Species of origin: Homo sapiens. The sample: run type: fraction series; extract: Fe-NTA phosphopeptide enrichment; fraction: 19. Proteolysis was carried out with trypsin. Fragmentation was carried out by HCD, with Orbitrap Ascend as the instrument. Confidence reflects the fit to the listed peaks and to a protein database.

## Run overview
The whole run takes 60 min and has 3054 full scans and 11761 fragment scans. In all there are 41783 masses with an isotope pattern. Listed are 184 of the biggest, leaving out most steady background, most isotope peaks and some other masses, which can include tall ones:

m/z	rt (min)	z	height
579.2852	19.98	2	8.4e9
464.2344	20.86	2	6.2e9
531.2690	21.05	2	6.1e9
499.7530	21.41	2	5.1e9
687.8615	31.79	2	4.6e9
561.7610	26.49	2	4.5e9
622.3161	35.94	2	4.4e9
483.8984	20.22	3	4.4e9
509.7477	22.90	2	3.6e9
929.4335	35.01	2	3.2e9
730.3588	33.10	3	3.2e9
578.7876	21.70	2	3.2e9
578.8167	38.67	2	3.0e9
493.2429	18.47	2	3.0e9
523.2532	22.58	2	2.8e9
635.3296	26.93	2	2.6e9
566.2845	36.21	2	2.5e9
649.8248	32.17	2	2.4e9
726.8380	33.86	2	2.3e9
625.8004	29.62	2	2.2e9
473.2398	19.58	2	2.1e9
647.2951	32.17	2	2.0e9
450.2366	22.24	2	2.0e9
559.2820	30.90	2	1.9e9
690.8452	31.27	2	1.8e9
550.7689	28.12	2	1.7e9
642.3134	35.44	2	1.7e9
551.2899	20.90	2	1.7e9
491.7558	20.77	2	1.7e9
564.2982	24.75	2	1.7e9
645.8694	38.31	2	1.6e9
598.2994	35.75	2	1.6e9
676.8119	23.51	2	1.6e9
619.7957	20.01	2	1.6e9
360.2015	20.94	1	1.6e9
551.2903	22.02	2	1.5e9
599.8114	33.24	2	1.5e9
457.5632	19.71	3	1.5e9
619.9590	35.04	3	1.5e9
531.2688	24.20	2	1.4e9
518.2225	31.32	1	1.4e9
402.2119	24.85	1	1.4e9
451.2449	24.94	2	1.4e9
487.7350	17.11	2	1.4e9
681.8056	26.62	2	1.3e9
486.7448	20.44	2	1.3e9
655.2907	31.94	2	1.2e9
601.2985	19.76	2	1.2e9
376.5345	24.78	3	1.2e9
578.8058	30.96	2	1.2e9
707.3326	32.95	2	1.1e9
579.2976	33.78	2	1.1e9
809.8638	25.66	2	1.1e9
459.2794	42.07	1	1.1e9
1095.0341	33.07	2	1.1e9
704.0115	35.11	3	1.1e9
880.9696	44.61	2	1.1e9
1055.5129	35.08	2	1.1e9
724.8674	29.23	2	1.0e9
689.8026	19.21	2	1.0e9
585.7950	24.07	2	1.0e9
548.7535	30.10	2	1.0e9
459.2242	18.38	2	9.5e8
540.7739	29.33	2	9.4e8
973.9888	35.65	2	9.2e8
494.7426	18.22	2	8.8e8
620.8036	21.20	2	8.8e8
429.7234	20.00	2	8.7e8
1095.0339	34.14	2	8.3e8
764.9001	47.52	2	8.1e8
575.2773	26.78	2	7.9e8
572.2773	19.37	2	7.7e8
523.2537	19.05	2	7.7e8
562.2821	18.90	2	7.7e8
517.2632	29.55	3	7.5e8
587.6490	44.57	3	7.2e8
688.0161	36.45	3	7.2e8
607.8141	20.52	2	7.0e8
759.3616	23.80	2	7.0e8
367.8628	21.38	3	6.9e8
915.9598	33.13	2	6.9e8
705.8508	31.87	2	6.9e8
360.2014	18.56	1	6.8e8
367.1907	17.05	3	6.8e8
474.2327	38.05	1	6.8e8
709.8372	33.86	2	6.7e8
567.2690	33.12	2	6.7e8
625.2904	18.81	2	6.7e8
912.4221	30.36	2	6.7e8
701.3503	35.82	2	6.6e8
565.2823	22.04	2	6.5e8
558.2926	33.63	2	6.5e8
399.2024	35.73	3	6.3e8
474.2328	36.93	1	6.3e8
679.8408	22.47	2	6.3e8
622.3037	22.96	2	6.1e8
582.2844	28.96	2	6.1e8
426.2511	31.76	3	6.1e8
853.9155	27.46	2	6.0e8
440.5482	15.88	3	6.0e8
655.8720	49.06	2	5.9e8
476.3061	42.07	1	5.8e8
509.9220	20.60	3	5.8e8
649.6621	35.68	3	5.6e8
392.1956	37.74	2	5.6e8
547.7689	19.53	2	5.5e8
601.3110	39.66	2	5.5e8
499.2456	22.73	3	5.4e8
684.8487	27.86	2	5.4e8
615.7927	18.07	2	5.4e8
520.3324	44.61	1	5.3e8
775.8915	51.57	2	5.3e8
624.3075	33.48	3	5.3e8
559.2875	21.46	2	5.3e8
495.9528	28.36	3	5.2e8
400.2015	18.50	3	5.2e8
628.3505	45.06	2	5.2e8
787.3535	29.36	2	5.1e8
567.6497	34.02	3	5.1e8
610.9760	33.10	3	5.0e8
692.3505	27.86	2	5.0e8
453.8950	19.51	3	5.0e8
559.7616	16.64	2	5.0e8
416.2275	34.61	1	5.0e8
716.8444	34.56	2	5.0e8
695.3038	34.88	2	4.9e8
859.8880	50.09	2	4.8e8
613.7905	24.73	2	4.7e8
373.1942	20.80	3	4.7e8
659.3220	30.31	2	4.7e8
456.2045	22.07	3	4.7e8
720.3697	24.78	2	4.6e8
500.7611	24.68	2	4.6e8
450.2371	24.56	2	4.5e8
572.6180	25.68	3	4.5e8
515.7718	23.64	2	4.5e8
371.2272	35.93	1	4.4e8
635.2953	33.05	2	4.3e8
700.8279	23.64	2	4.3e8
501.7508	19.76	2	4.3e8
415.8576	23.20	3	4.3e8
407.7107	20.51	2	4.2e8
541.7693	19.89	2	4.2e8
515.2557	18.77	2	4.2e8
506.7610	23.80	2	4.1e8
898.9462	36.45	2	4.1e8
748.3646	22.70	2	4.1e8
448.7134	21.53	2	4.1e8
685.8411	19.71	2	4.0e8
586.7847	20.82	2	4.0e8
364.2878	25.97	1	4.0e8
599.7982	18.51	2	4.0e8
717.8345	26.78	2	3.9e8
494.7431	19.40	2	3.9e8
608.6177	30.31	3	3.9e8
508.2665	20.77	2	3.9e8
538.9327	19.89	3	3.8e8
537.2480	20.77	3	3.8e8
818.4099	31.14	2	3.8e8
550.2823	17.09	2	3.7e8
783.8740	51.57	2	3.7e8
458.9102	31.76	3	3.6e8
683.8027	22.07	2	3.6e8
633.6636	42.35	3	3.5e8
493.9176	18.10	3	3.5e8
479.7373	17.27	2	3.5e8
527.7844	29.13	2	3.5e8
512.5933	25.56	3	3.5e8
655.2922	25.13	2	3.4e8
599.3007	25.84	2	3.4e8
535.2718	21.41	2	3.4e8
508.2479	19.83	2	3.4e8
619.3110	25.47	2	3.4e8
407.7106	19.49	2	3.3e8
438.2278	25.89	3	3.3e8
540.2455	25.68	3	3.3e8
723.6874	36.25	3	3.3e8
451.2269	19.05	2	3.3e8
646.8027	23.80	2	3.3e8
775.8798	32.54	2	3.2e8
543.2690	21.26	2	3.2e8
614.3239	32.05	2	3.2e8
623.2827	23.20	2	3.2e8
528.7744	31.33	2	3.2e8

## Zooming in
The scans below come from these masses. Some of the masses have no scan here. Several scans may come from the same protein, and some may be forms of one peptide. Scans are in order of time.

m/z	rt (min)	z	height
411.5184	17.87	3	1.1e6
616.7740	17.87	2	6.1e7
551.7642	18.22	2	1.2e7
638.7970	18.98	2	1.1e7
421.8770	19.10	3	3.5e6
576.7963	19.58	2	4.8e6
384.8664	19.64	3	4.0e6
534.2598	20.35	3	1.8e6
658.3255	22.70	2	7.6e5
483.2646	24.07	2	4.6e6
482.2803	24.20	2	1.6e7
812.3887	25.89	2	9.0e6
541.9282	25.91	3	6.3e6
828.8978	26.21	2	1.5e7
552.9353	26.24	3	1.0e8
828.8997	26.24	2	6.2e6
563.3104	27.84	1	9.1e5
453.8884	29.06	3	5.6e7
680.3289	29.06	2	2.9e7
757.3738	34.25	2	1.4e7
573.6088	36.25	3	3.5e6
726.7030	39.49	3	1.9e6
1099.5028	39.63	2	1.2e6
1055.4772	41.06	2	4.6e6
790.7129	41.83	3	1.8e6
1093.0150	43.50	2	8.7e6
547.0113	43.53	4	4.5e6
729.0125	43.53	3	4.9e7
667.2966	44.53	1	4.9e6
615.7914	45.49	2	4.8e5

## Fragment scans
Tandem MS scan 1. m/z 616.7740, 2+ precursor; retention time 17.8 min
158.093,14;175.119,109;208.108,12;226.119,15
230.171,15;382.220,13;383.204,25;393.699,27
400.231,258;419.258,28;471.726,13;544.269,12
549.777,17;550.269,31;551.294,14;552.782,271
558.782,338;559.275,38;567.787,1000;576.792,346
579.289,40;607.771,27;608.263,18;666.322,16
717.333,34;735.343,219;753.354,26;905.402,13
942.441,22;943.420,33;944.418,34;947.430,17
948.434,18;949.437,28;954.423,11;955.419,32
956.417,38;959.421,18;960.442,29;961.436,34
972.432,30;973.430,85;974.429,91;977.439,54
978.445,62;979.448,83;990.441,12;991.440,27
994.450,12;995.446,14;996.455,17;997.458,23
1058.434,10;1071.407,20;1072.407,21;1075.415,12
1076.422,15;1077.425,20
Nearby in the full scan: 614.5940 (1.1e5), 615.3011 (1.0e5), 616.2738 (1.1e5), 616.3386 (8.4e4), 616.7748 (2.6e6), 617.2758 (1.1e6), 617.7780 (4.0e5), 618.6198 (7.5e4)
Labelled peaks: 175.119 is y(1) | 400.231 is y(3) | 419.258 is b(1) | 579.289 is b(2) | 666.322 is b(3) | 1058.434 is b(6) | 158.093 is y(1)-NH3 | 382.220 is y(3)-H2O | 383.204 is y(3)-NH3 | 735.343 is b(4)-H3PO4 | 551.294 is a(2) | 567.787 is precursor-H3PO4++ | 607.771 is precursor-H2O++ | 608.263 is precursor-NH3++ | 226.119 is internal PQ
Potential peptides:
1. (tmtpro)-NC(cam)SS(ph)PQR	98%
Protein: Myosin light chain kinase, smooth muscle (MYLK, Q15746)

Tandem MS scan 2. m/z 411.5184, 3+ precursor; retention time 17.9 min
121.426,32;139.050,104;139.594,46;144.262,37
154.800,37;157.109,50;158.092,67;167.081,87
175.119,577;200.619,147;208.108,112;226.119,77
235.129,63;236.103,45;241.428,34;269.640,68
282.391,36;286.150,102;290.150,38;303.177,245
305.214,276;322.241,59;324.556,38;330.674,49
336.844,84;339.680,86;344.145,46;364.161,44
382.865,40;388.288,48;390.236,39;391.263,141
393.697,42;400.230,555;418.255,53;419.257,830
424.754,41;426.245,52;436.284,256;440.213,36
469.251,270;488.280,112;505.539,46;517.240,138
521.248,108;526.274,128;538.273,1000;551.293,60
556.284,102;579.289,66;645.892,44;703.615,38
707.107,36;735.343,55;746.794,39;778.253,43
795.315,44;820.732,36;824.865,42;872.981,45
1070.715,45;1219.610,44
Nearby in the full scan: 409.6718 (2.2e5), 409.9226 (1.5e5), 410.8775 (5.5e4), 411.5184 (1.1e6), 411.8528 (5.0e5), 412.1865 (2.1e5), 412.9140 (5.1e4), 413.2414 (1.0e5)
The same neutral mass as scan 1, at another charge and at about the same time. Shared peaks include scan 1's b(1), b(2), y(1) and y(3).
Labelled peaks: 175.119 is y(1) | 303.177 is y(2) | 400.230 is y(3) | 200.619 is y(3)++ | 419.257 is b(1) | 579.289 is b(2) | 157.109 is y(1)-H2O | 158.092 is y(1)-NH3 | 286.150 is y(2)-NH3 | 469.251 is y(4)-H3PO4 | 235.129 is y(4)-H3PO4++ | 556.284 is y(5)-H3PO4 | 735.343 is b(4)-H3PO4 | 391.263 is a(1) | 551.293 is a(2) | 226.119 is internal PQ | 305.214 is cleaved tag
Potential peptides:
1. (tmtpro)-NC(cam)SS(ph)PQR	98%
Protein: Myosin light chain kinase, smooth muscle (MYLK, Q15746)

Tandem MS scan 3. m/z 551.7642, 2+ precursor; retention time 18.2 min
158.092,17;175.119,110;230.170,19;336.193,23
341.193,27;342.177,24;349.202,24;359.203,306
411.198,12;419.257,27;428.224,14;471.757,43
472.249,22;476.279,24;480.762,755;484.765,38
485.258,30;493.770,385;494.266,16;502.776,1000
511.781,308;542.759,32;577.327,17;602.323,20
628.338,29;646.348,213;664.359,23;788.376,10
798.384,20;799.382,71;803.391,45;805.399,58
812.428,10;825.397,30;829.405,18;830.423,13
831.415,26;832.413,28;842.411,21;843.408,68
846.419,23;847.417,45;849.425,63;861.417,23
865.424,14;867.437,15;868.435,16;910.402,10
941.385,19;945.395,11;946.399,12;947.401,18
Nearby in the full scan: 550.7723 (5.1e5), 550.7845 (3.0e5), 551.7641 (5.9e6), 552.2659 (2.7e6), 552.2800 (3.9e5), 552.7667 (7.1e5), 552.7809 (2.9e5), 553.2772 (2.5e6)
Labelled peaks: 175.119 is y(1) | 359.203 is y(3) | 419.257 is b(1) | 476.279 is b(2) | 577.327 is b(3) | 158.092 is y(1)-NH3 | 341.193 is y(3)-H2O | 342.177 is y(3)-NH3 | 428.224 is y(4)-H3PO4 | 646.348 is b(4)-H3PO4 | 910.402 is b(6)-H2O | 502.776 is precursor-H3PO4++ | 542.759 is precursor-H2O++
Potential peptides:
1. (tmtpro)-NGTS(ph)PSR	98%
Protein: Phosphatidylinositol polyphosphate 5-phosphatase type IV (INPP5E, Q9NRR6)

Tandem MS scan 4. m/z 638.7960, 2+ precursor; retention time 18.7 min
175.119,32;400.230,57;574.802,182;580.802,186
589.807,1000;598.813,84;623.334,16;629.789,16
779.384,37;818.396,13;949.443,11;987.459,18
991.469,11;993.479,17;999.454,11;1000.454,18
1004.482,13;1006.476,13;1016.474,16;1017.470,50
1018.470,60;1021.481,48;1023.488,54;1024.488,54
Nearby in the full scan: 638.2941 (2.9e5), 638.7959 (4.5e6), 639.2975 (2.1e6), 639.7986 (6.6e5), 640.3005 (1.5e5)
Labelled peaks: 175.119 is y(1) | 400.230 is y(4) | 623.334 is b(4) | 779.384 is b(6)-H3PO4 | 1004.482 is b(9)-H3PO4 | 589.807 is precursor-H3PO4++ | 629.789 is precursor-H2O++
Potential peptides:
1. (tmtpro)-SSGSSS(ph)GPAR	45%
2. (tmtpro)-SSGSS(ph)SGPAR	35%
Localization is not certain.
Protein: Zinc finger protein 318 (ZNF318, Q5VUA4)

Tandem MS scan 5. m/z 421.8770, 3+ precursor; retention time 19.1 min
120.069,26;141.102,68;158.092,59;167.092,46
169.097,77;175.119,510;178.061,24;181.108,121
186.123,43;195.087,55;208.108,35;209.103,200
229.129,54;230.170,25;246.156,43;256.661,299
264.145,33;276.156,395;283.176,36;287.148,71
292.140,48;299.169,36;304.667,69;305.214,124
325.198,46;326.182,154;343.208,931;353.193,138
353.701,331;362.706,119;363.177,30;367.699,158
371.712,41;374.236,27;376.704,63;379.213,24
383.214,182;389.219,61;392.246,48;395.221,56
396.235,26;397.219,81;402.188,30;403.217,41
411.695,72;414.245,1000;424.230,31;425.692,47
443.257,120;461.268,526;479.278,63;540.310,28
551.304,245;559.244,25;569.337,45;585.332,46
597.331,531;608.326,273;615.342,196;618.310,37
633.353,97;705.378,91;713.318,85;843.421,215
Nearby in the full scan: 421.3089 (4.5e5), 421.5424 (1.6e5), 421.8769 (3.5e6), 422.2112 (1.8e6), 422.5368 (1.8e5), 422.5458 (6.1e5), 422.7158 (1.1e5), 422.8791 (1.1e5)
Labelled peaks: 175.119 is y(1) | 246.156 is y(2) | 343.208 is y(3) | 414.245 is y(4) | 551.304 is y(5) | 276.156 is y(5)++ | 608.326 is y(6) | 304.667 is y(6)++ | 705.378 is y(7) | 353.193 is y(7)++ | 392.246 is b(1) | 559.244 is b(2) | 713.318 is b(4) | 425.692 is b(5)++ | 158.092 is y(1)-NH3 | 229.129 is y(2)-NH3 | 325.198 is y(3)-H2O | 326.182 is y(3)-NH3 | 396.235 is y(4)-H2O | 397.219 is y(4)-NH3 | 461.268 is b(2)-H3PO4 | 615.342 is b(4)-H3PO4 | 376.704 is b(5)-H3PO4++ | 389.219 is precursor-H3PO4+++ | 141.102 is internal AP-CO | 167.092 is internal GH-CO | 169.097 is internal AP | 181.108 is internal HA-CO | 195.087 is internal GH | 209.103 is internal HA | 292.140 is internal PGH | 363.177 is internal PGHA | 305.214 is cleaved tag
Potential peptides:
1. (tmtpro)-SS(ph)PGHAPAR	98%
Protein: D site-binding protein (DBP, Q10586)

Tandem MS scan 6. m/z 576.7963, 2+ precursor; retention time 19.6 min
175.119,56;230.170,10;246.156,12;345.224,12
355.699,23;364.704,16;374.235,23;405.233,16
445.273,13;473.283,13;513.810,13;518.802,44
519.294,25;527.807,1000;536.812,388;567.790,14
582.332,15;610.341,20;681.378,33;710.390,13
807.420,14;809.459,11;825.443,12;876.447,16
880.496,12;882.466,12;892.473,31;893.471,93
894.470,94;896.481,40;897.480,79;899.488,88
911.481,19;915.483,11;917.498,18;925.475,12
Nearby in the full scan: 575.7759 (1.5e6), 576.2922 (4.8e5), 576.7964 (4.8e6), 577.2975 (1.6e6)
Labelled peaks: 175.119 is y(1) | 246.156 is y(2) | 345.224 is y(3) | 473.283 is y(4) | 610.341 is y(5) | 681.378 is y(6) | 445.273 is b(2)-H3PO4 | 582.332 is b(3)-H3PO4 | 710.390 is b(4)-H3PO4 | 355.699 is b(4)-H3PO4++ | 809.459 is b(5)-H3PO4 | 405.233 is b(5)-H3PO4++ | 880.496 is b(6)-H3PO4 | 527.807 is precursor-H3PO4++ | 567.790 is precursor-H2O++
Potential peptides:
1. (tmtpro)-S(ph)AHQVAR	99%
Protein: Pyruvate kinase PKM (PKM, P14618)

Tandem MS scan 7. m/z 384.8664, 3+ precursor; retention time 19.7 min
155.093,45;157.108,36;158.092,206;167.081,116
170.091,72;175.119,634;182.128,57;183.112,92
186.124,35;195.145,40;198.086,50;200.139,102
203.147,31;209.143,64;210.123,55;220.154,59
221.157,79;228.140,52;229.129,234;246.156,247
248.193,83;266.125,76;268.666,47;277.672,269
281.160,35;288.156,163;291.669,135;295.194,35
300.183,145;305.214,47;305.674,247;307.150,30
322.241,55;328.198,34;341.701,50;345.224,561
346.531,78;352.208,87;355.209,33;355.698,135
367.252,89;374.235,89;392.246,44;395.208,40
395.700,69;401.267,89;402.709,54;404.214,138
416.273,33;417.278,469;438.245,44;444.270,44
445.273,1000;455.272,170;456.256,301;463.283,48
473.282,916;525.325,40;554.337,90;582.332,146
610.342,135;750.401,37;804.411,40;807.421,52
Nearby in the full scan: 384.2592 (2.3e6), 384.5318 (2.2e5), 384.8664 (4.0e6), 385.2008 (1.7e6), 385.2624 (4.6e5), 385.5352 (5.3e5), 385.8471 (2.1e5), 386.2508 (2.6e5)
The same neutral mass as scan 6, in a different charge state and at about the same time. Recurring here: that scan's y(1), y(2), y(3), y(4) and y(5).
Labelled peaks: 175.119 is y(1) | 246.156 is y(2) | 345.224 is y(3) | 473.282 is y(4) | 610.342 is y(5) | 305.674 is y(5)++ | 157.108 is y(1)-H2O | 158.092 is y(1)-NH3 | 229.129 is y(2)-NH3 | 328.198 is y(3)-NH3 | 455.272 is y(4)-H2O | 456.256 is y(4)-NH3 | 445.273 is b(2)-H3PO4 | 582.332 is b(3)-H3PO4 | 291.669 is b(3)-H3PO4++ | 355.698 is b(4)-H3PO4++ | 352.208 is precursor-H3PO4+++ | 266.125 is internal HQ | 305.214 is cleaved tag
Potential peptides:
1. (tmtpro)-S(ph)AHQVAR	99%
Protein: Pyruvate kinase PKM (PKM, P14618)

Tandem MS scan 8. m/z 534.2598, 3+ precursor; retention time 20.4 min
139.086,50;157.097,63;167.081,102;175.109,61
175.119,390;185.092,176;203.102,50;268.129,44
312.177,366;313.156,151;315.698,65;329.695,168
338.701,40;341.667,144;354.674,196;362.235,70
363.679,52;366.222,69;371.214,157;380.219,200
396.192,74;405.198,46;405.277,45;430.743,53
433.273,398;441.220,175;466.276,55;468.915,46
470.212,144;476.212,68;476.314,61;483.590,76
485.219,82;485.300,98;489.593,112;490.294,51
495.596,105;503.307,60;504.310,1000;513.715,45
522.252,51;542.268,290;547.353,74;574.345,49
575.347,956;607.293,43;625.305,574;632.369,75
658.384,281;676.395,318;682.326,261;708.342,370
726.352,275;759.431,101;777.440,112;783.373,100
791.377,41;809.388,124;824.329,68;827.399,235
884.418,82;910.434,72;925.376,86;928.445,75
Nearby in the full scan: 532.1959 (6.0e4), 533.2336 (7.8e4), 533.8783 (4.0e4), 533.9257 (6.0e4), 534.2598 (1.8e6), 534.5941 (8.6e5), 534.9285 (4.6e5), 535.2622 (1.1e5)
Labelled peaks: 175.119 is y(1) | 312.177 is y(2) | 441.220 is y(3) | 542.268 is y(4) | 824.329 is y(6) | 925.376 is y(7) | 513.715 is y(8)++ | 362.235 is b(1) | 433.273 is b(2) | 504.310 is b(3) | 575.347 is b(4) | 676.395 is b(5) | 777.440 is b(6) | 625.305 is y(5)-H3PO4 | 313.156 is y(5)-H3PO4++ | 726.352 is y(6)-H3PO4 | 363.679 is y(6)-H3PO4++ | 827.399 is y(7)-H3PO4 | 928.445 is y(8)-H3PO4 | 658.384 is b(5)-H2O | 759.431 is b(6)-H2O | 405.277 is a(2) | 476.314 is a(3) | 547.353 is a(4) | 175.109 is internal TT-CO | 185.092 is internal TT-H2O | 203.102 is internal TT
Potential peptides:
1. (tmtpro)-GAAATTTT(ph)TEHR	90%
2. (tmtpro)-GAAATTTTT(ph)EHR	5%
Localization is not certain.
Protein: Serine/threonine-protein kinase WNK1 (WNK1, Q9H4A3)

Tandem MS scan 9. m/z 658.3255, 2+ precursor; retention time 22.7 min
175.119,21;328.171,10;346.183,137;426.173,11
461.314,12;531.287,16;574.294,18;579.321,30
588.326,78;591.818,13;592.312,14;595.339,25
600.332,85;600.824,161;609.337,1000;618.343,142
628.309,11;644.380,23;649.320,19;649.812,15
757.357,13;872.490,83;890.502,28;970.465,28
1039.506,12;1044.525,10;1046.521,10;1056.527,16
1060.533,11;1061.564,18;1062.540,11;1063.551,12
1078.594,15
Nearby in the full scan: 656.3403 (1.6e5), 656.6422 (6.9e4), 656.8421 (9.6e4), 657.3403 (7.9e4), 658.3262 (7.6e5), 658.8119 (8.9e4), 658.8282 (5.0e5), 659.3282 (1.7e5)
Labelled peaks: 175.119 is y(1) | 346.183 is y(4) | 574.294 is y(6) | 461.314 is b(1) | 970.465 is b(5) | 328.171 is y(4)-H2O | 757.357 is y(8)-H3PO4 | 644.380 is b(3)-H3PO4 | 872.490 is b(5)-H3PO4 | 609.337 is precursor-H3PO4++ | 649.320 is precursor-H2O++ | 649.812 is precursor-NH3++
Potential peptides:
1. (tmtpro)-RNS(ph)LDGGGR	99%
Protein: Kinesin-like protein KIF1C (KIF1C, O43896)

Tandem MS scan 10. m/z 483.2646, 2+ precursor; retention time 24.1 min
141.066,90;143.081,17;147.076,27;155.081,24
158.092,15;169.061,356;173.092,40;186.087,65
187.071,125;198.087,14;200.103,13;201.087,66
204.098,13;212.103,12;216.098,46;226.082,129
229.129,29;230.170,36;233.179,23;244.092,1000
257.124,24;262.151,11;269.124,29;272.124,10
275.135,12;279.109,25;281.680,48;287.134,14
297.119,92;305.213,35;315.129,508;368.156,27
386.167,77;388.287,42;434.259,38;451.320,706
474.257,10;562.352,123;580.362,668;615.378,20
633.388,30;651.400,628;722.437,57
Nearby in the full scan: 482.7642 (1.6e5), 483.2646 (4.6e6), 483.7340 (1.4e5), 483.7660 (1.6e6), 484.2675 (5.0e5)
Labelled peaks: 451.320 is y(1) | 580.362 is y(2) | 651.400 is y(3) | 722.437 is y(4) | 187.071 is b(2) | 244.092 is b(3) | 315.129 is b(4) | 386.167 is b(5) | 562.352 is y(2)-H2O | 633.388 is y(3)-H2O | 169.061 is b(2)-H2O | 226.082 is b(3)-H2O | 297.119 is b(4)-H2O | 368.156 is b(5)-H2O | 216.098 is a(3) | 287.134 is a(4) | 474.257 is precursor-H2O++ | 143.081 is internal AA | 173.092 is internal AE-CO | 186.087 is internal GGA | 200.103 is internal GAA | 201.087 is internal AE | 257.124 is internal GGAA | 272.124 is internal AAE | 305.213 is cleaved tag
Potential peptides:
1. (ac)-SGGAAEK(tmtpro)	99%
Protein: Serine/threonine-protein kinase WNK1 (WNK1, Q9H4A3)

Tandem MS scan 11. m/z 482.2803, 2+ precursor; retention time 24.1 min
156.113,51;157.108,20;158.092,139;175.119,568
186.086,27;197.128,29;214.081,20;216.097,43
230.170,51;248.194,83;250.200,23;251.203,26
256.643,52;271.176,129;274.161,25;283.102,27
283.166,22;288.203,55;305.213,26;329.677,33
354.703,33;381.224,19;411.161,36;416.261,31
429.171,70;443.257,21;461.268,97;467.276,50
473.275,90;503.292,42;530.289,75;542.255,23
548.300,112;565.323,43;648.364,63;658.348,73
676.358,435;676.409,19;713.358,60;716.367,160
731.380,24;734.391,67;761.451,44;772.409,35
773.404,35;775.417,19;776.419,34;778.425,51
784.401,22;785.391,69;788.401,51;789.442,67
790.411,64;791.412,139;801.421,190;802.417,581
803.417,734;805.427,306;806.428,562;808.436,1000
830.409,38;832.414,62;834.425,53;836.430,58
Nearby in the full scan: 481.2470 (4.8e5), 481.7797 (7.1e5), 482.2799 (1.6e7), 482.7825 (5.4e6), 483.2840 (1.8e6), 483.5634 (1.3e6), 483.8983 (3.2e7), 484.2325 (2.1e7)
Labelled peaks: 175.119 is y(1) | 288.203 is y(2) | 416.261 is y(4) | 503.292 is y(5) | 461.268 is b(2) | 548.300 is b(3) | 676.358 is b(5) | 789.442 is b(6) | 157.108 is y(1)-H2O | 158.092 is y(1)-NH3 | 271.176 is y(2)-NH3 | 443.257 is b(2)-H2O | 530.289 is b(3)-H2O | 658.348 is b(5)-H2O | 648.364 is a(5) | 761.451 is a(6) | 473.275 is precursor-H2O++ | 216.097 is internal SGA | 305.213 is cleaved tag
Potential peptides:
1. (tmtpro)-S(-h2o)SSGALR	45%
2. (tmtpro)-SS(-h2o)SGALR	45%
Localization is not certain.
Protein: DNA (cytosine-5)-methyltransferase 1 (DNMT1, P26358)

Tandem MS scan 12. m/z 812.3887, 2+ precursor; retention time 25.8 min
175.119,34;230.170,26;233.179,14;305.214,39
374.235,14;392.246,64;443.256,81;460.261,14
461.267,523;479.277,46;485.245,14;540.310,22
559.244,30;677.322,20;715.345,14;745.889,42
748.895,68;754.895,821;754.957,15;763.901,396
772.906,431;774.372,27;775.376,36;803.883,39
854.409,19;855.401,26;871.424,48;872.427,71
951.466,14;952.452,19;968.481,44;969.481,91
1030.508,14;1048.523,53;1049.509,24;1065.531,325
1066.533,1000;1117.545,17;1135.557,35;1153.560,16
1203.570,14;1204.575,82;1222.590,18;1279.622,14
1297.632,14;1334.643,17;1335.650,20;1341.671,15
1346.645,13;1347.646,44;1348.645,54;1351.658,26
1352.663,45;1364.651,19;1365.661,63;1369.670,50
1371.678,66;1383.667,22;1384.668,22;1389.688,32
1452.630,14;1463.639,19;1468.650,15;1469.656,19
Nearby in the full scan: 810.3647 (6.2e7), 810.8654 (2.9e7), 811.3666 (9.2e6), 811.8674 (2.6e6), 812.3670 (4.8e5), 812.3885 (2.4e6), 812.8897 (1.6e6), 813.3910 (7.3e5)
Labelled peaks: 175.119 is y(1) | 677.322 is y(7) | 774.372 is y(8) | 871.424 is y(9) | 968.481 is y(10) | 1065.531 is y(11) | 392.246 is b(1) | 559.244 is b(2) | 461.267 is b(2)-H3PO4 | 305.214 is cleaved tag
Potential peptides:
1. (tmtpro)-SS(ph)PPPPPSGSSSR	98%
Protein: Zinc finger protein 318 (ZNF318, Q5VUA4)

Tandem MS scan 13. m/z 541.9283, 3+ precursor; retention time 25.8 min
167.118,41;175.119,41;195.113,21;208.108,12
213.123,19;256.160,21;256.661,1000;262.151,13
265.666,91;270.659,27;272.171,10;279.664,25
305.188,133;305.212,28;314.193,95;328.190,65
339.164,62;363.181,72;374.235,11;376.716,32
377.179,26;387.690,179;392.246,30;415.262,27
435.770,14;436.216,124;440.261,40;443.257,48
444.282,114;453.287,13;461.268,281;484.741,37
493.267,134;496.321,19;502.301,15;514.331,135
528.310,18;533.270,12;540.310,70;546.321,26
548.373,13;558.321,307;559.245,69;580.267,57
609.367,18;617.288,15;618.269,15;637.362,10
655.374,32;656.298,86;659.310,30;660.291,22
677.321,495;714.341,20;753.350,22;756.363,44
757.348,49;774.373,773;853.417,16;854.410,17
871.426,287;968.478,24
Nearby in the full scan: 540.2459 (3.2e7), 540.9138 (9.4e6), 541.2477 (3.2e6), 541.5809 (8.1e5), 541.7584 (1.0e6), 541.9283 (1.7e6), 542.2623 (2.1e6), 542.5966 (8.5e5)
The same neutral mass as scan 12, at another charge and at about the same time. Shared peaks include scan 12's b(1), b(2), y(1), y(7), y(8), y(9) and y(10).
Labelled peaks: 175.119 is y(1) | 262.151 is y(2) | 436.216 is y(4) | 580.267 is y(6) | 677.321 is y(7) | 339.164 is y(7)++ | 774.373 is y(8) | 387.690 is y(8)++ | 871.426 is y(9) | 968.478 is y(10) | 484.741 is y(10)++ | 533.270 is y(11)++ | 392.246 is b(1) | 559.245 is b(2) | 656.298 is b(3) | 753.350 is b(4) | 659.310 is y(7)-H2O | 660.291 is y(7)-NH3 | 756.363 is y(8)-H2O | 757.348 is y(8)-NH3 | 853.417 is y(9)-H2O | 461.268 is b(2)-H3PO4 | 558.321 is b(3)-H3PO4 | 655.374 is b(4)-H3PO4 | 167.118 is internal PP-CO | 195.113 is internal PP | 305.212 is cleaved tag
Potential peptides:
1. (tmtpro)-SS(ph)PPPPPSGSSSR	95%
Protein: Zinc finger protein 318 (ZNF318, Q5VUA4)

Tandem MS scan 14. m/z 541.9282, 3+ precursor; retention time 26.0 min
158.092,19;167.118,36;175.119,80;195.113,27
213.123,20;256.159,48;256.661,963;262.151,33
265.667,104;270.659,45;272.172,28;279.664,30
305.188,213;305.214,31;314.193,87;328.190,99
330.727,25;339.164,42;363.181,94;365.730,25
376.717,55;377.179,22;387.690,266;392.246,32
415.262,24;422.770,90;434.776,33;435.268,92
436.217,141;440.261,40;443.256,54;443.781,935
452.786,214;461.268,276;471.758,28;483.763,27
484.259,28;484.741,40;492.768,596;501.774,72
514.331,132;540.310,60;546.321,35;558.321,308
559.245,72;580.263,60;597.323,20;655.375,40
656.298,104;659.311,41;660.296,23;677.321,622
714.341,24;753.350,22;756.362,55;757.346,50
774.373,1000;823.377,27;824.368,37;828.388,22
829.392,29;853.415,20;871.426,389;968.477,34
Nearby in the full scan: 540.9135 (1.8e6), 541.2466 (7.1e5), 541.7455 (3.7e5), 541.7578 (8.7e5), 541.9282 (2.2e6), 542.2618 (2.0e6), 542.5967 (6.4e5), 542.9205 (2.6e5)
The same neutral mass as scan 12, at another charge and at about the same time. Recurring here: scan 12's b(1), b(2), y(1), y(7), y(8), y(9) and y(10).
Labelled peaks: 175.119 is y(1) | 262.151 is y(2) | 436.217 is y(4) | 580.263 is y(6) | 677.321 is y(7) | 339.164 is y(7)++ | 774.373 is y(8) | 387.690 is y(8)++ | 871.426 is y(9) | 968.477 is y(10) | 484.741 is y(10)++ | 392.246 is b(1) | 559.245 is b(2) | 656.298 is b(3) | 753.350 is b(4) | 158.092 is y(1)-NH3 | 659.311 is y(7)-H2O | 660.296 is y(7)-NH3 | 756.362 is y(8)-H2O | 757.346 is y(8)-NH3 | 853.415 is y(9)-H2O | 461.268 is b(2)-H3PO4 | 558.321 is b(3)-H3PO4 | 655.375 is b(4)-H3PO4 | 167.118 is internal PP-CO | 195.113 is internal PP | 305.214 is cleaved tag
Potential peptides:
1. (tmtpro)-SS(ph)PPPPPSGSSSR	95%
Protein: Zinc finger protein 318 (ZNF318, Q5VUA4)

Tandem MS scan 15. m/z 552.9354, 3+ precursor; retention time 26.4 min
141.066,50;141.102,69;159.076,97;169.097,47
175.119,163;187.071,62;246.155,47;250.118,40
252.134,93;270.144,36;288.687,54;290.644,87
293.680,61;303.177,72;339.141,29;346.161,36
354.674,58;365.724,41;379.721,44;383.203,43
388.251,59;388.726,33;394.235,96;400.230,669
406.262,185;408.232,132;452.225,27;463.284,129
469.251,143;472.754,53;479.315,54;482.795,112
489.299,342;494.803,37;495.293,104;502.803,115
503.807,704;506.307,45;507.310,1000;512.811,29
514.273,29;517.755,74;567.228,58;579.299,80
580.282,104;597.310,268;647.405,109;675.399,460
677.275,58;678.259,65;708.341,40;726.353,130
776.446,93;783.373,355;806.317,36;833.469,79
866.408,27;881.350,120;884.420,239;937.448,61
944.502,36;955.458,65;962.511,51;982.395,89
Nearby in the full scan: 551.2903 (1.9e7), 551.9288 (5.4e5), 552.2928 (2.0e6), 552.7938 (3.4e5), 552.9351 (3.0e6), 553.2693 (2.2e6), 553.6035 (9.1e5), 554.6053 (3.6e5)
Labelled peaks: 175.119 is y(1) | 246.155 is y(2) | 303.177 is y(3) | 400.230 is y(4) | 567.228 is y(5) | 881.350 is y(8) | 982.395 is y(9) | 406.262 is b(1) | 507.310 is b(2) | 675.399 is b(4) | 776.446 is b(5) | 833.469 is b(6) | 962.511 is b(7) | 383.203 is y(4)-NH3 | 469.251 is y(5)-H3PO4 | 597.310 is y(6)-H3PO4 | 677.275 is y(6)-H2O | 678.259 is y(6)-NH3 | 339.141 is y(6)-H2O++ | 726.353 is y(7)-H3PO4 | 806.317 is y(7)-H2O | 783.373 is y(8)-H3PO4 | 884.420 is y(9)-H3PO4 | 955.458 is y(10)-H3PO4 | 489.299 is b(2)-H2O | 944.502 is b(7)-H2O | 479.315 is a(2) | 647.405 is a(4) | 141.066 is internal TG-H2O | 141.102 is internal PA-CO | 159.076 is internal TG | 169.097 is internal PA | 187.071 is internal GE | 252.134 is internal TPA-H2O | 270.144 is internal TPA
Potential peptides:
1. (tmtpro)-TTPATGEQS(ph)PGAR	99%
Protein: NEDD4-like E3 ubiquitin-protein ligase WWP2 (WWP2, O00308)

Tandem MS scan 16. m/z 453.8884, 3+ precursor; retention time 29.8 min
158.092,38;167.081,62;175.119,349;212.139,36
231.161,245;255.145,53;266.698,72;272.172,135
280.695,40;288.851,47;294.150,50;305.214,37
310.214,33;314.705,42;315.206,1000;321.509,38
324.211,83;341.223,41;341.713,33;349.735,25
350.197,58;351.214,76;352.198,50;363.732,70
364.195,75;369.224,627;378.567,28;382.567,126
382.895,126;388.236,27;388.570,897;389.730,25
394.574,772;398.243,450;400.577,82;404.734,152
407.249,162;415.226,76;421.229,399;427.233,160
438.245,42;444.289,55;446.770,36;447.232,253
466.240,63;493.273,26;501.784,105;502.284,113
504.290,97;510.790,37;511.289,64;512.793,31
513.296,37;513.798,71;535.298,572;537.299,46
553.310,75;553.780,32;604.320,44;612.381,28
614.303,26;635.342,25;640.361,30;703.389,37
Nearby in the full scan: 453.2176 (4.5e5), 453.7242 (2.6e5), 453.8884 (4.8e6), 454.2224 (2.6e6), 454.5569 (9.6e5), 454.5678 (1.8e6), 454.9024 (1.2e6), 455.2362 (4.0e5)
Labelled peaks: 175.119 is y(1) | 272.172 is y(2) | 369.224 is y(3) | 231.161 is b(1)++ | 280.695 is b(2)++ | 364.195 is b(3)++ | 158.092 is y(1)-NH3 | 255.145 is y(2)-NH3 | 351.214 is y(3)-H2O | 352.198 is y(3)-NH3 | 438.245 is y(4)-H3PO4 | 535.298 is y(5)-H3PO4 | 315.206 is b(3)-H3PO4++ | 363.732 is b(4)-H3PO4++ | 447.232 is b(5)-H3PO4++ | 421.229 is precursor-H3PO4+++ | 305.214 is cleaved tag
Potential peptides:
1. (tmtpro)-RVS(ph)PS(ph)PPR	99%
Protein: Zinc finger protein 318 (ZNF318, Q5VUA4)

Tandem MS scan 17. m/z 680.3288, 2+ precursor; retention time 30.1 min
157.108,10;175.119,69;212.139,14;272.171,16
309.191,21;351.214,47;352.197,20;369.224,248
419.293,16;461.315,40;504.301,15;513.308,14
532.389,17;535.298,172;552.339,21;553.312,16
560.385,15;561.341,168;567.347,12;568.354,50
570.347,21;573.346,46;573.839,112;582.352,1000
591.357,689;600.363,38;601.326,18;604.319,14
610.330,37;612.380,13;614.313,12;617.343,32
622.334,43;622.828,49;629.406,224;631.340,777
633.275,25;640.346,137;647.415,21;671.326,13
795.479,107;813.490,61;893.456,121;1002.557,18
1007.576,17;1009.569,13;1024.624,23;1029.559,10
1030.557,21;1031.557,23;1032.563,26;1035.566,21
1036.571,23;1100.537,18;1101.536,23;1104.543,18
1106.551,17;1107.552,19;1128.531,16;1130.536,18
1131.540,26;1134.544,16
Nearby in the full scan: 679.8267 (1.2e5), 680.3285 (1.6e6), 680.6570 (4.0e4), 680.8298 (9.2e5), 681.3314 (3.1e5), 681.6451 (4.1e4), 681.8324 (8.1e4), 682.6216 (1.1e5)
Same neutral mass as scan 16, in a different charge state and at about the same time. Recurring here: scan 16's y(1), y(2) and y(3).
Labelled peaks: 175.119 is y(1) | 272.171 is y(2) | 369.224 is y(3) | 633.275 is y(5) | 461.315 is b(1) | 560.385 is b(2) | 157.108 is y(1)-H2O | 351.214 is y(3)-H2O | 352.197 is y(3)-NH3 | 535.298 is y(5)-H3PO4 | 629.406 is b(3)-H3PO4 | 893.456 is b(5)-H3PO4 | 532.389 is a(2) | 631.340 is precursor-H3PO4++ | 671.326 is precursor-H2O++
Potential peptides:
1. (tmtpro)-RVS(ph)PS(ph)PPR	99%
Protein: Zinc finger protein 318 (ZNF318, Q5VUA4)

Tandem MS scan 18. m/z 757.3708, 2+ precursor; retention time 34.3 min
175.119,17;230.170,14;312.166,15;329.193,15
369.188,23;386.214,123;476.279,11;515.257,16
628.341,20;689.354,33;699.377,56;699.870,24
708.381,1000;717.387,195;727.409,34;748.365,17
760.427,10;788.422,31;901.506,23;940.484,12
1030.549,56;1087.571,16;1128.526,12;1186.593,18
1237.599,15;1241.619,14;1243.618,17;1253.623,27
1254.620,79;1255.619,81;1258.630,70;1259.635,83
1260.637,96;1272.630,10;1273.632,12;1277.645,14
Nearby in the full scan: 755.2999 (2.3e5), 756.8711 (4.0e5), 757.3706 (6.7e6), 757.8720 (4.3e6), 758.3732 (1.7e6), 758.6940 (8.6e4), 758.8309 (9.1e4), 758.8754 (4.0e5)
Labelled peaks: 175.119 is y(1) | 329.193 is y(3) | 386.214 is y(4) | 515.257 is y(5) | 628.341 is y(6) | 727.409 is y(7) | 476.279 is b(2) | 1128.526 is b(8) | 312.166 is y(3)-NH3 | 369.188 is y(4)-NH3 | 940.484 is y(10)-H3PO4 | 689.354 is b(5)-H3PO4 | 788.422 is b(6)-H3PO4 | 901.506 is b(7)-H3PO4 | 1030.549 is b(8)-H3PO4 | 1087.571 is b(9)-H3PO4 | 708.381 is precursor-H3PO4++ | 748.365 is precursor-H2O++
Potential peptides:
1. (tmtpro)-GNS(ph)GSVLEGPGR	50%
2. (tmtpro)-GNSGS(ph)VLEGPGR	50%
Localization is not certain.
Protein: Homeodomain-interacting protein kinase 1 (HIPK1, Q86Z02)

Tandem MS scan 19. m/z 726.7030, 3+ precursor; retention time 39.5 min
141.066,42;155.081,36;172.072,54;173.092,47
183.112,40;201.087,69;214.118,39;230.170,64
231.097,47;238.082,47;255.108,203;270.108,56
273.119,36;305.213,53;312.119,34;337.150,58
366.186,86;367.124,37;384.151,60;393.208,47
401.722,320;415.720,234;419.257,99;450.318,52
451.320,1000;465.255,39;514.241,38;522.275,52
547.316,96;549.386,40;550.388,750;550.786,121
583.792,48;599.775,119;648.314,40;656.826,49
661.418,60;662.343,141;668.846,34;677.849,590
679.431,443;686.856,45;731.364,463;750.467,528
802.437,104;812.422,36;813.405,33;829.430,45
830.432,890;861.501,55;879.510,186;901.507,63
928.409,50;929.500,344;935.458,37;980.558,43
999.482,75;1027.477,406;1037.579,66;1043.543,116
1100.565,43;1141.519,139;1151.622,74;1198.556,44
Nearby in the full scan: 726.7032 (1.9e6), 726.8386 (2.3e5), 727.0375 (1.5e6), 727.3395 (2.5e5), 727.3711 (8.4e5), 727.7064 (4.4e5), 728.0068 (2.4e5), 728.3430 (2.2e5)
Labelled peaks: 451.320 is y(1) | 550.388 is y(2) | 679.431 is y(3) | 750.467 is y(4) | 879.510 is y(5) | 980.558 is y(6) | 1037.579 is y(7) | 1151.622 is y(8) | 419.257 is b(1) | 547.316 is b(2) | 662.343 is b(3) | 928.409 is b(5) | 1027.477 is b(6) | 1141.519 is b(7) | 661.418 is y(3)-H2O | 861.501 is y(5)-H2O | 731.364 is b(4)-H3PO4 | 830.432 is b(5)-H3PO4 | 929.500 is b(6)-H3PO4 | 1043.543 is b(7)-H3PO4 | 1100.565 is b(8)-H3PO4 | 999.482 is a(6) | 172.072 is internal NG | 173.092 is internal EA-CO | 201.087 is internal EA | 214.118 is internal VN | 231.097 is internal TE | 255.108 is internal NGT-H2O | 273.119 is internal NGT | 305.213 is cleaved tag
Potential peptides:
1. (tmtpro)-NQDS(ph)VVNGTEAEVK(tmtpro)	99%
Protein: Striatin (STRN, O43815)

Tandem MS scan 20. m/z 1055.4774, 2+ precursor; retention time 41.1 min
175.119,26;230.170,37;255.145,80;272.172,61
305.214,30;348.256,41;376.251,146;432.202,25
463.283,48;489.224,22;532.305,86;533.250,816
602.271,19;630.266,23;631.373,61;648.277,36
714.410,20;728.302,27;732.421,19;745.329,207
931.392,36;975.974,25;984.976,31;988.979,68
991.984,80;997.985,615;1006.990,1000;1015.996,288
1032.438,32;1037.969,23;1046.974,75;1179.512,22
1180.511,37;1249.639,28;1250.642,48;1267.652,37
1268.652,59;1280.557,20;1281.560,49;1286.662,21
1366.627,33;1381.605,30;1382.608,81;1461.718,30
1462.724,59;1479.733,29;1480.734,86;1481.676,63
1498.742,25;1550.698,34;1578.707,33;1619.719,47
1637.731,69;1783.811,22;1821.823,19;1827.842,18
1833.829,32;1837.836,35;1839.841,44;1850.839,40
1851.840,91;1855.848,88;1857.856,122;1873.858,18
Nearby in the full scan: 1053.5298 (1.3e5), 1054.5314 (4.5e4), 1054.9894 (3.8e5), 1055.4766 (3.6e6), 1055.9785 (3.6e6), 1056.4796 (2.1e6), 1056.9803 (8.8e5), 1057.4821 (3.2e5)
Labelled peaks: 175.119 is y(1) | 272.172 is y(2) | 432.202 is y(3) | 533.250 is y(4) | 648.277 is y(5) | 745.329 is y(6) | 931.392 is y(8) | 1032.438 is y(9) | 1179.512 is y(10) | 376.251 is b(1) | 463.283 is b(2) | 255.145 is y(2)-NH3 | 630.266 is y(5)-H2O | 728.302 is y(6)-NH3 | 532.305 is b(3)-H2O | 631.373 is b(4)-H2O | 732.421 is b(5)-H2O | 1267.652 is b(10)-H3PO4 | 1479.733 is b(12)-H3PO4 | 348.256 is a(1) | 1046.974 is precursor-NH3++ | 305.214 is cleaved tag
Potential peptides:
1. (tmtpro)-ASSVTT(ph)FTGEPN(deam)TC(cam)PR	75%
Protein: Cysteine-rich protein 2 (CRIP2, P52943), if the peptide is right

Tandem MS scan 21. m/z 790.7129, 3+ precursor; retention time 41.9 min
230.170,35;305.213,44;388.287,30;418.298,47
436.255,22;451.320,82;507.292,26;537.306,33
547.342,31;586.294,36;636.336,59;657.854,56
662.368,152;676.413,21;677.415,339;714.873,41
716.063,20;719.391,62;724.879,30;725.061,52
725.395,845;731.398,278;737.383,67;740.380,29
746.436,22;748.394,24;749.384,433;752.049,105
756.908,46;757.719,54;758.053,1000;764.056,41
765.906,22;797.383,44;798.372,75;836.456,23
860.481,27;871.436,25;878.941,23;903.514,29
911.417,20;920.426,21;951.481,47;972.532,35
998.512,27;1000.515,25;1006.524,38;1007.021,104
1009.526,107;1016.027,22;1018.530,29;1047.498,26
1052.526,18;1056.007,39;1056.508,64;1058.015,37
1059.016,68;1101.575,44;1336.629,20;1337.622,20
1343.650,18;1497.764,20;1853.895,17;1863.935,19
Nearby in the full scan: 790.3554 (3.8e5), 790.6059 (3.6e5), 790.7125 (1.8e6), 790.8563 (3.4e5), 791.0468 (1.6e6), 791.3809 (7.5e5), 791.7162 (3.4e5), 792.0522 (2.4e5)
Labelled peaks: 451.320 is y(1) | 677.415 is y(3) | 586.294 is y(7)++ | 418.298 is b(1) | 547.342 is b(2) | 662.368 is b(3) | 903.514 is b(5) | 746.436 is y(4)-H3PO4 | 860.481 is y(5)-H3PO4 | 537.306 is y(7)-H3PO4++ | 972.532 is b(6)-H3PO4 | 1101.575 is b(7)-H3PO4 | 657.854 is b(9)-H3PO4++ | 714.873 is b(10)-H3PO4++ | 798.372 is b(11)-H3PO4++ | 911.417 is b(13)-H3PO4++ | 758.053 is precursor-H3PO4+++ | 305.213 is cleaved tag
Potential peptides:
1. (tmtpro)-LEDQLS(ph)EGRNS(ph)PEK(tmtpro)	99%
Protein: Zinc finger protein 318 (ZNF318, Q5VUA4)

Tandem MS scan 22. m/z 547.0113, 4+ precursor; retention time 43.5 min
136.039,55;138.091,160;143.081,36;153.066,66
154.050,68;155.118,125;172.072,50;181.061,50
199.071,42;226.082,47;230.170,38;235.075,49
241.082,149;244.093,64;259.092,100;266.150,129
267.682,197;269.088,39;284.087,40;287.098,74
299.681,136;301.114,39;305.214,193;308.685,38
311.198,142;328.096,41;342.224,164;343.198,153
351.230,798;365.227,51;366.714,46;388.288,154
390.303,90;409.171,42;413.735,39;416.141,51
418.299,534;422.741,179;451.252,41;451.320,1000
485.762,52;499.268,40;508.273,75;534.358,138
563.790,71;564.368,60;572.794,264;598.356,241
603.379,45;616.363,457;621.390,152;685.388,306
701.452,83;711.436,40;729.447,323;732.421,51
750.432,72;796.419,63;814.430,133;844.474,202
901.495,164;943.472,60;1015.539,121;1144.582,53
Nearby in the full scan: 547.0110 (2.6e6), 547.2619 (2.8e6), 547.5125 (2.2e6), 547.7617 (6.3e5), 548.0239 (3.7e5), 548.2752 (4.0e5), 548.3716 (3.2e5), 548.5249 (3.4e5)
Labelled peaks: 451.320 is y(1) | 598.356 is y(2) | 299.681 is y(2)++ | 685.388 is y(3) | 343.198 is y(3)++ | 814.430 is y(4) | 943.472 is y(5) | 418.299 is b(1) | 534.358 is y(2)-CH4SO | 267.682 is y(2)-CH4SO++ | 621.390 is y(3)-CH4SO | 311.198 is y(3)-CH4SO++ | 750.432 is y(4)-CH4SO | 796.419 is y(4)-H2O | 616.363 is b(3)-H3PO4 | 729.447 is b(4)-H3PO4 | 844.474 is b(5)-H3PO4 | 901.495 is b(6)-H3PO4 | 1015.539 is b(7)-H3PO4 | 1144.582 is b(8)-H3PO4 | 390.303 is a(1) | 172.072 is internal GN | 226.082 is internal NE-H2O | 235.075 is internal SM(ox) | 241.082 is internal EE-H2O | 244.093 is internal NE | 259.092 is internal EE | 287.098 is internal DGN | 301.114 is internal GNE | 416.141 is internal DGNE | 305.214 is cleaved tag
Potential peptides:
1. (tmtpro)-LES(ph)IDGNEEESM(ox)K(tmtpro)	99%
Protein: Gem-associated protein 5 (GEMIN5, Q8TEQ6)

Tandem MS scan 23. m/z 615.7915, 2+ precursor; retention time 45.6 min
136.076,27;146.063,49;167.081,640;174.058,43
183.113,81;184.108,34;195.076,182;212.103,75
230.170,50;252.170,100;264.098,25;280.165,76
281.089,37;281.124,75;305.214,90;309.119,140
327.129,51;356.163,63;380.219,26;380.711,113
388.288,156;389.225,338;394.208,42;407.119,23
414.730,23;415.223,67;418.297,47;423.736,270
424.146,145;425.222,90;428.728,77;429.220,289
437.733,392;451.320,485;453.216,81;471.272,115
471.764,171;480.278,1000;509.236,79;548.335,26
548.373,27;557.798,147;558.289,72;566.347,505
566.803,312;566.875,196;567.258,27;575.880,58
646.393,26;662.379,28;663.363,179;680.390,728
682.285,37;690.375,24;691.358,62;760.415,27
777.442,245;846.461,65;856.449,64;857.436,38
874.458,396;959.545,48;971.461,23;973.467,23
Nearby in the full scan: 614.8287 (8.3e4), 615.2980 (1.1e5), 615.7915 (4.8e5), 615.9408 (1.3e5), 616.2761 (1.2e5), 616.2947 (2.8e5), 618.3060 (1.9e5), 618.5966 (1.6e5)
Labelled peaks: 451.320 is y(1) | 566.347 is y(2) | 680.390 is y(3) | 777.442 is y(4) | 389.225 is y(4)++ | 174.058 is b(1) | 548.335 is y(2)-H2O | 662.379 is y(3)-H2O | 663.363 is y(3)-NH3 | 760.415 is y(4)-NH3 | 380.219 is y(4)-H2O++ | 380.711 is y(4)-NH3++ | 846.461 is y(5)-H3PO4 | 423.736 is y(5)-H3PO4++ | 959.545 is y(6)-H3PO4 | 480.278 is y(6)-H3PO4++ | 356.163 is b(3)-H3PO4 | 453.216 is b(4)-H3PO4 | 567.258 is b(5)-H3PO4 | 682.285 is b(6)-H3PO4 | 146.063 is a(1) | 566.803 is precursor-H3PO4++ | 184.108 is internal PN-CO | 212.103 is internal PN | 281.089 is internal LS(ph) | 327.129 is internal PND | 305.214 is cleaved tag
Potential peptides:
1. (ac)-MLS(ph)PNDK(tmtpro)	99%
Protein: Armadillo repeat-containing protein 2 (ARMC2, Q8NEN0)

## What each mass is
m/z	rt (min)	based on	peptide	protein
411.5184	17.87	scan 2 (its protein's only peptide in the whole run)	(tmtpro)-NC(cam)SS(ph)PQR	MYLK (rests on one peptide)
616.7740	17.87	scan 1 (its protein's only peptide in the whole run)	(tmtpro)-NC(cam)SS(ph)PQR	MYLK (rests on one peptide)
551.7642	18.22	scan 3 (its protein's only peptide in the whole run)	(tmtpro)-NGTS(ph)PSR	INPP5E (rests on one peptide)
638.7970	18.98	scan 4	(tmtpro)-SSGSSS(ph)GPAR (site uncertain)	ZNF318
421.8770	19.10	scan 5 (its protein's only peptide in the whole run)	(tmtpro)-SS(ph)PGHAPAR	DBP (rests on one peptide)
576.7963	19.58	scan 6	(tmtpro)-S(ph)AHQVAR	PKM
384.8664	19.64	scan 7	(tmtpro)-S(ph)AHQVAR	PKM
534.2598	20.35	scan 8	(tmtpro)-GAAATTTT(ph)TEHR (site uncertain)	WNK1
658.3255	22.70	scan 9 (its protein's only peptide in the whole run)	(tmtpro)-RNS(ph)LDGGGR	KIF1C (rests on one peptide)
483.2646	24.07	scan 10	(ac)-SGGAAEK(tmtpro)	WNK1
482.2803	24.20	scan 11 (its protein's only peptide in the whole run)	(tmtpro)-S(-h2o)SSGALR (site uncertain)	DNMT1 (rests on one peptide)
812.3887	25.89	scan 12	(tmtpro)-SS(ph)PPPPPSGSSSR	ZNF318
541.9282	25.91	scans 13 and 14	(tmtpro)-SS(ph)PPPPPSGSSSR	ZNF318
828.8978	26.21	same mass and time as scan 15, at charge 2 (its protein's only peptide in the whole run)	(tmtpro)-TTPATGEQS(ph)PGAR	WWP2 (rests on one peptide)
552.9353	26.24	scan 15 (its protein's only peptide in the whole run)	(tmtpro)-TTPATGEQS(ph)PGAR	WWP2 (rests on one peptide)
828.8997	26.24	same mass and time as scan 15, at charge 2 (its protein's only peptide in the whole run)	(tmtpro)-TTPATGEQS(ph)PGAR	WWP2 (rests on one peptide)
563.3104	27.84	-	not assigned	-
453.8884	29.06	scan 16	(tmtpro)-RVS(ph)PS(ph)PPR	ZNF318
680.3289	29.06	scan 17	(tmtpro)-RVS(ph)PS(ph)PPR	ZNF318
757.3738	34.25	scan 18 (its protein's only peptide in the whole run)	(tmtpro)-GNS(ph)GSVLEGPGR (site uncertain)	HIPK1 (rests on one peptide)
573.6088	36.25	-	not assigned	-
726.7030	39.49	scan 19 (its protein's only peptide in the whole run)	(tmtpro)-NQDS(ph)VVNGTEAEVK(tmtpro)	STRN (rests on one peptide)
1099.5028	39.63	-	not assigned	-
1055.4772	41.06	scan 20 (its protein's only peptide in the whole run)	(tmtpro)-ASSVTT(ph)FTGEPN(deam)TC(cam)PR (uncertain)	CRIP2, if the peptide is right (rests on one peptide)
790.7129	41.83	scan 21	(tmtpro)-LEDQLS(ph)EGRNS(ph)PEK(tmtpro)	ZNF318
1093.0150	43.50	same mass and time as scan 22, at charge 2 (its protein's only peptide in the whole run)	(tmtpro)-LES(ph)IDGNEEESM(ox)K(tmtpro)	GEMIN5 (rests on one peptide)
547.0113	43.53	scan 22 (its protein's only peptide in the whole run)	(tmtpro)-LES(ph)IDGNEEESM(ox)K(tmtpro)	GEMIN5 (rests on one peptide)
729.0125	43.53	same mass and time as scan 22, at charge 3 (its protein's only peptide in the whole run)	(tmtpro)-LES(ph)IDGNEEESM(ox)K(tmtpro)	GEMIN5 (rests on one peptide)
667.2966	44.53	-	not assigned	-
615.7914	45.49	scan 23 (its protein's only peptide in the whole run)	(ac)-MLS(ph)PNDK(tmtpro)	ARMC2 (rests on one peptide)

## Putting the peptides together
- Scans 4, 12, 13, 14, 16, 17 and 21: 4 peptides of Zinc finger protein 318 (ZNF318, Q5VUA4). These scans cover residues 28-37, 39-51, 77-84 and 1233-1246 of its 2279 residues.
- Scans 8 and 10: 2 peptides of Serine/threonine-protein kinase WNK1 (WNK1, Q9H4A3). These scans cover residues 2-8 and 67-78 of its 2382 residues.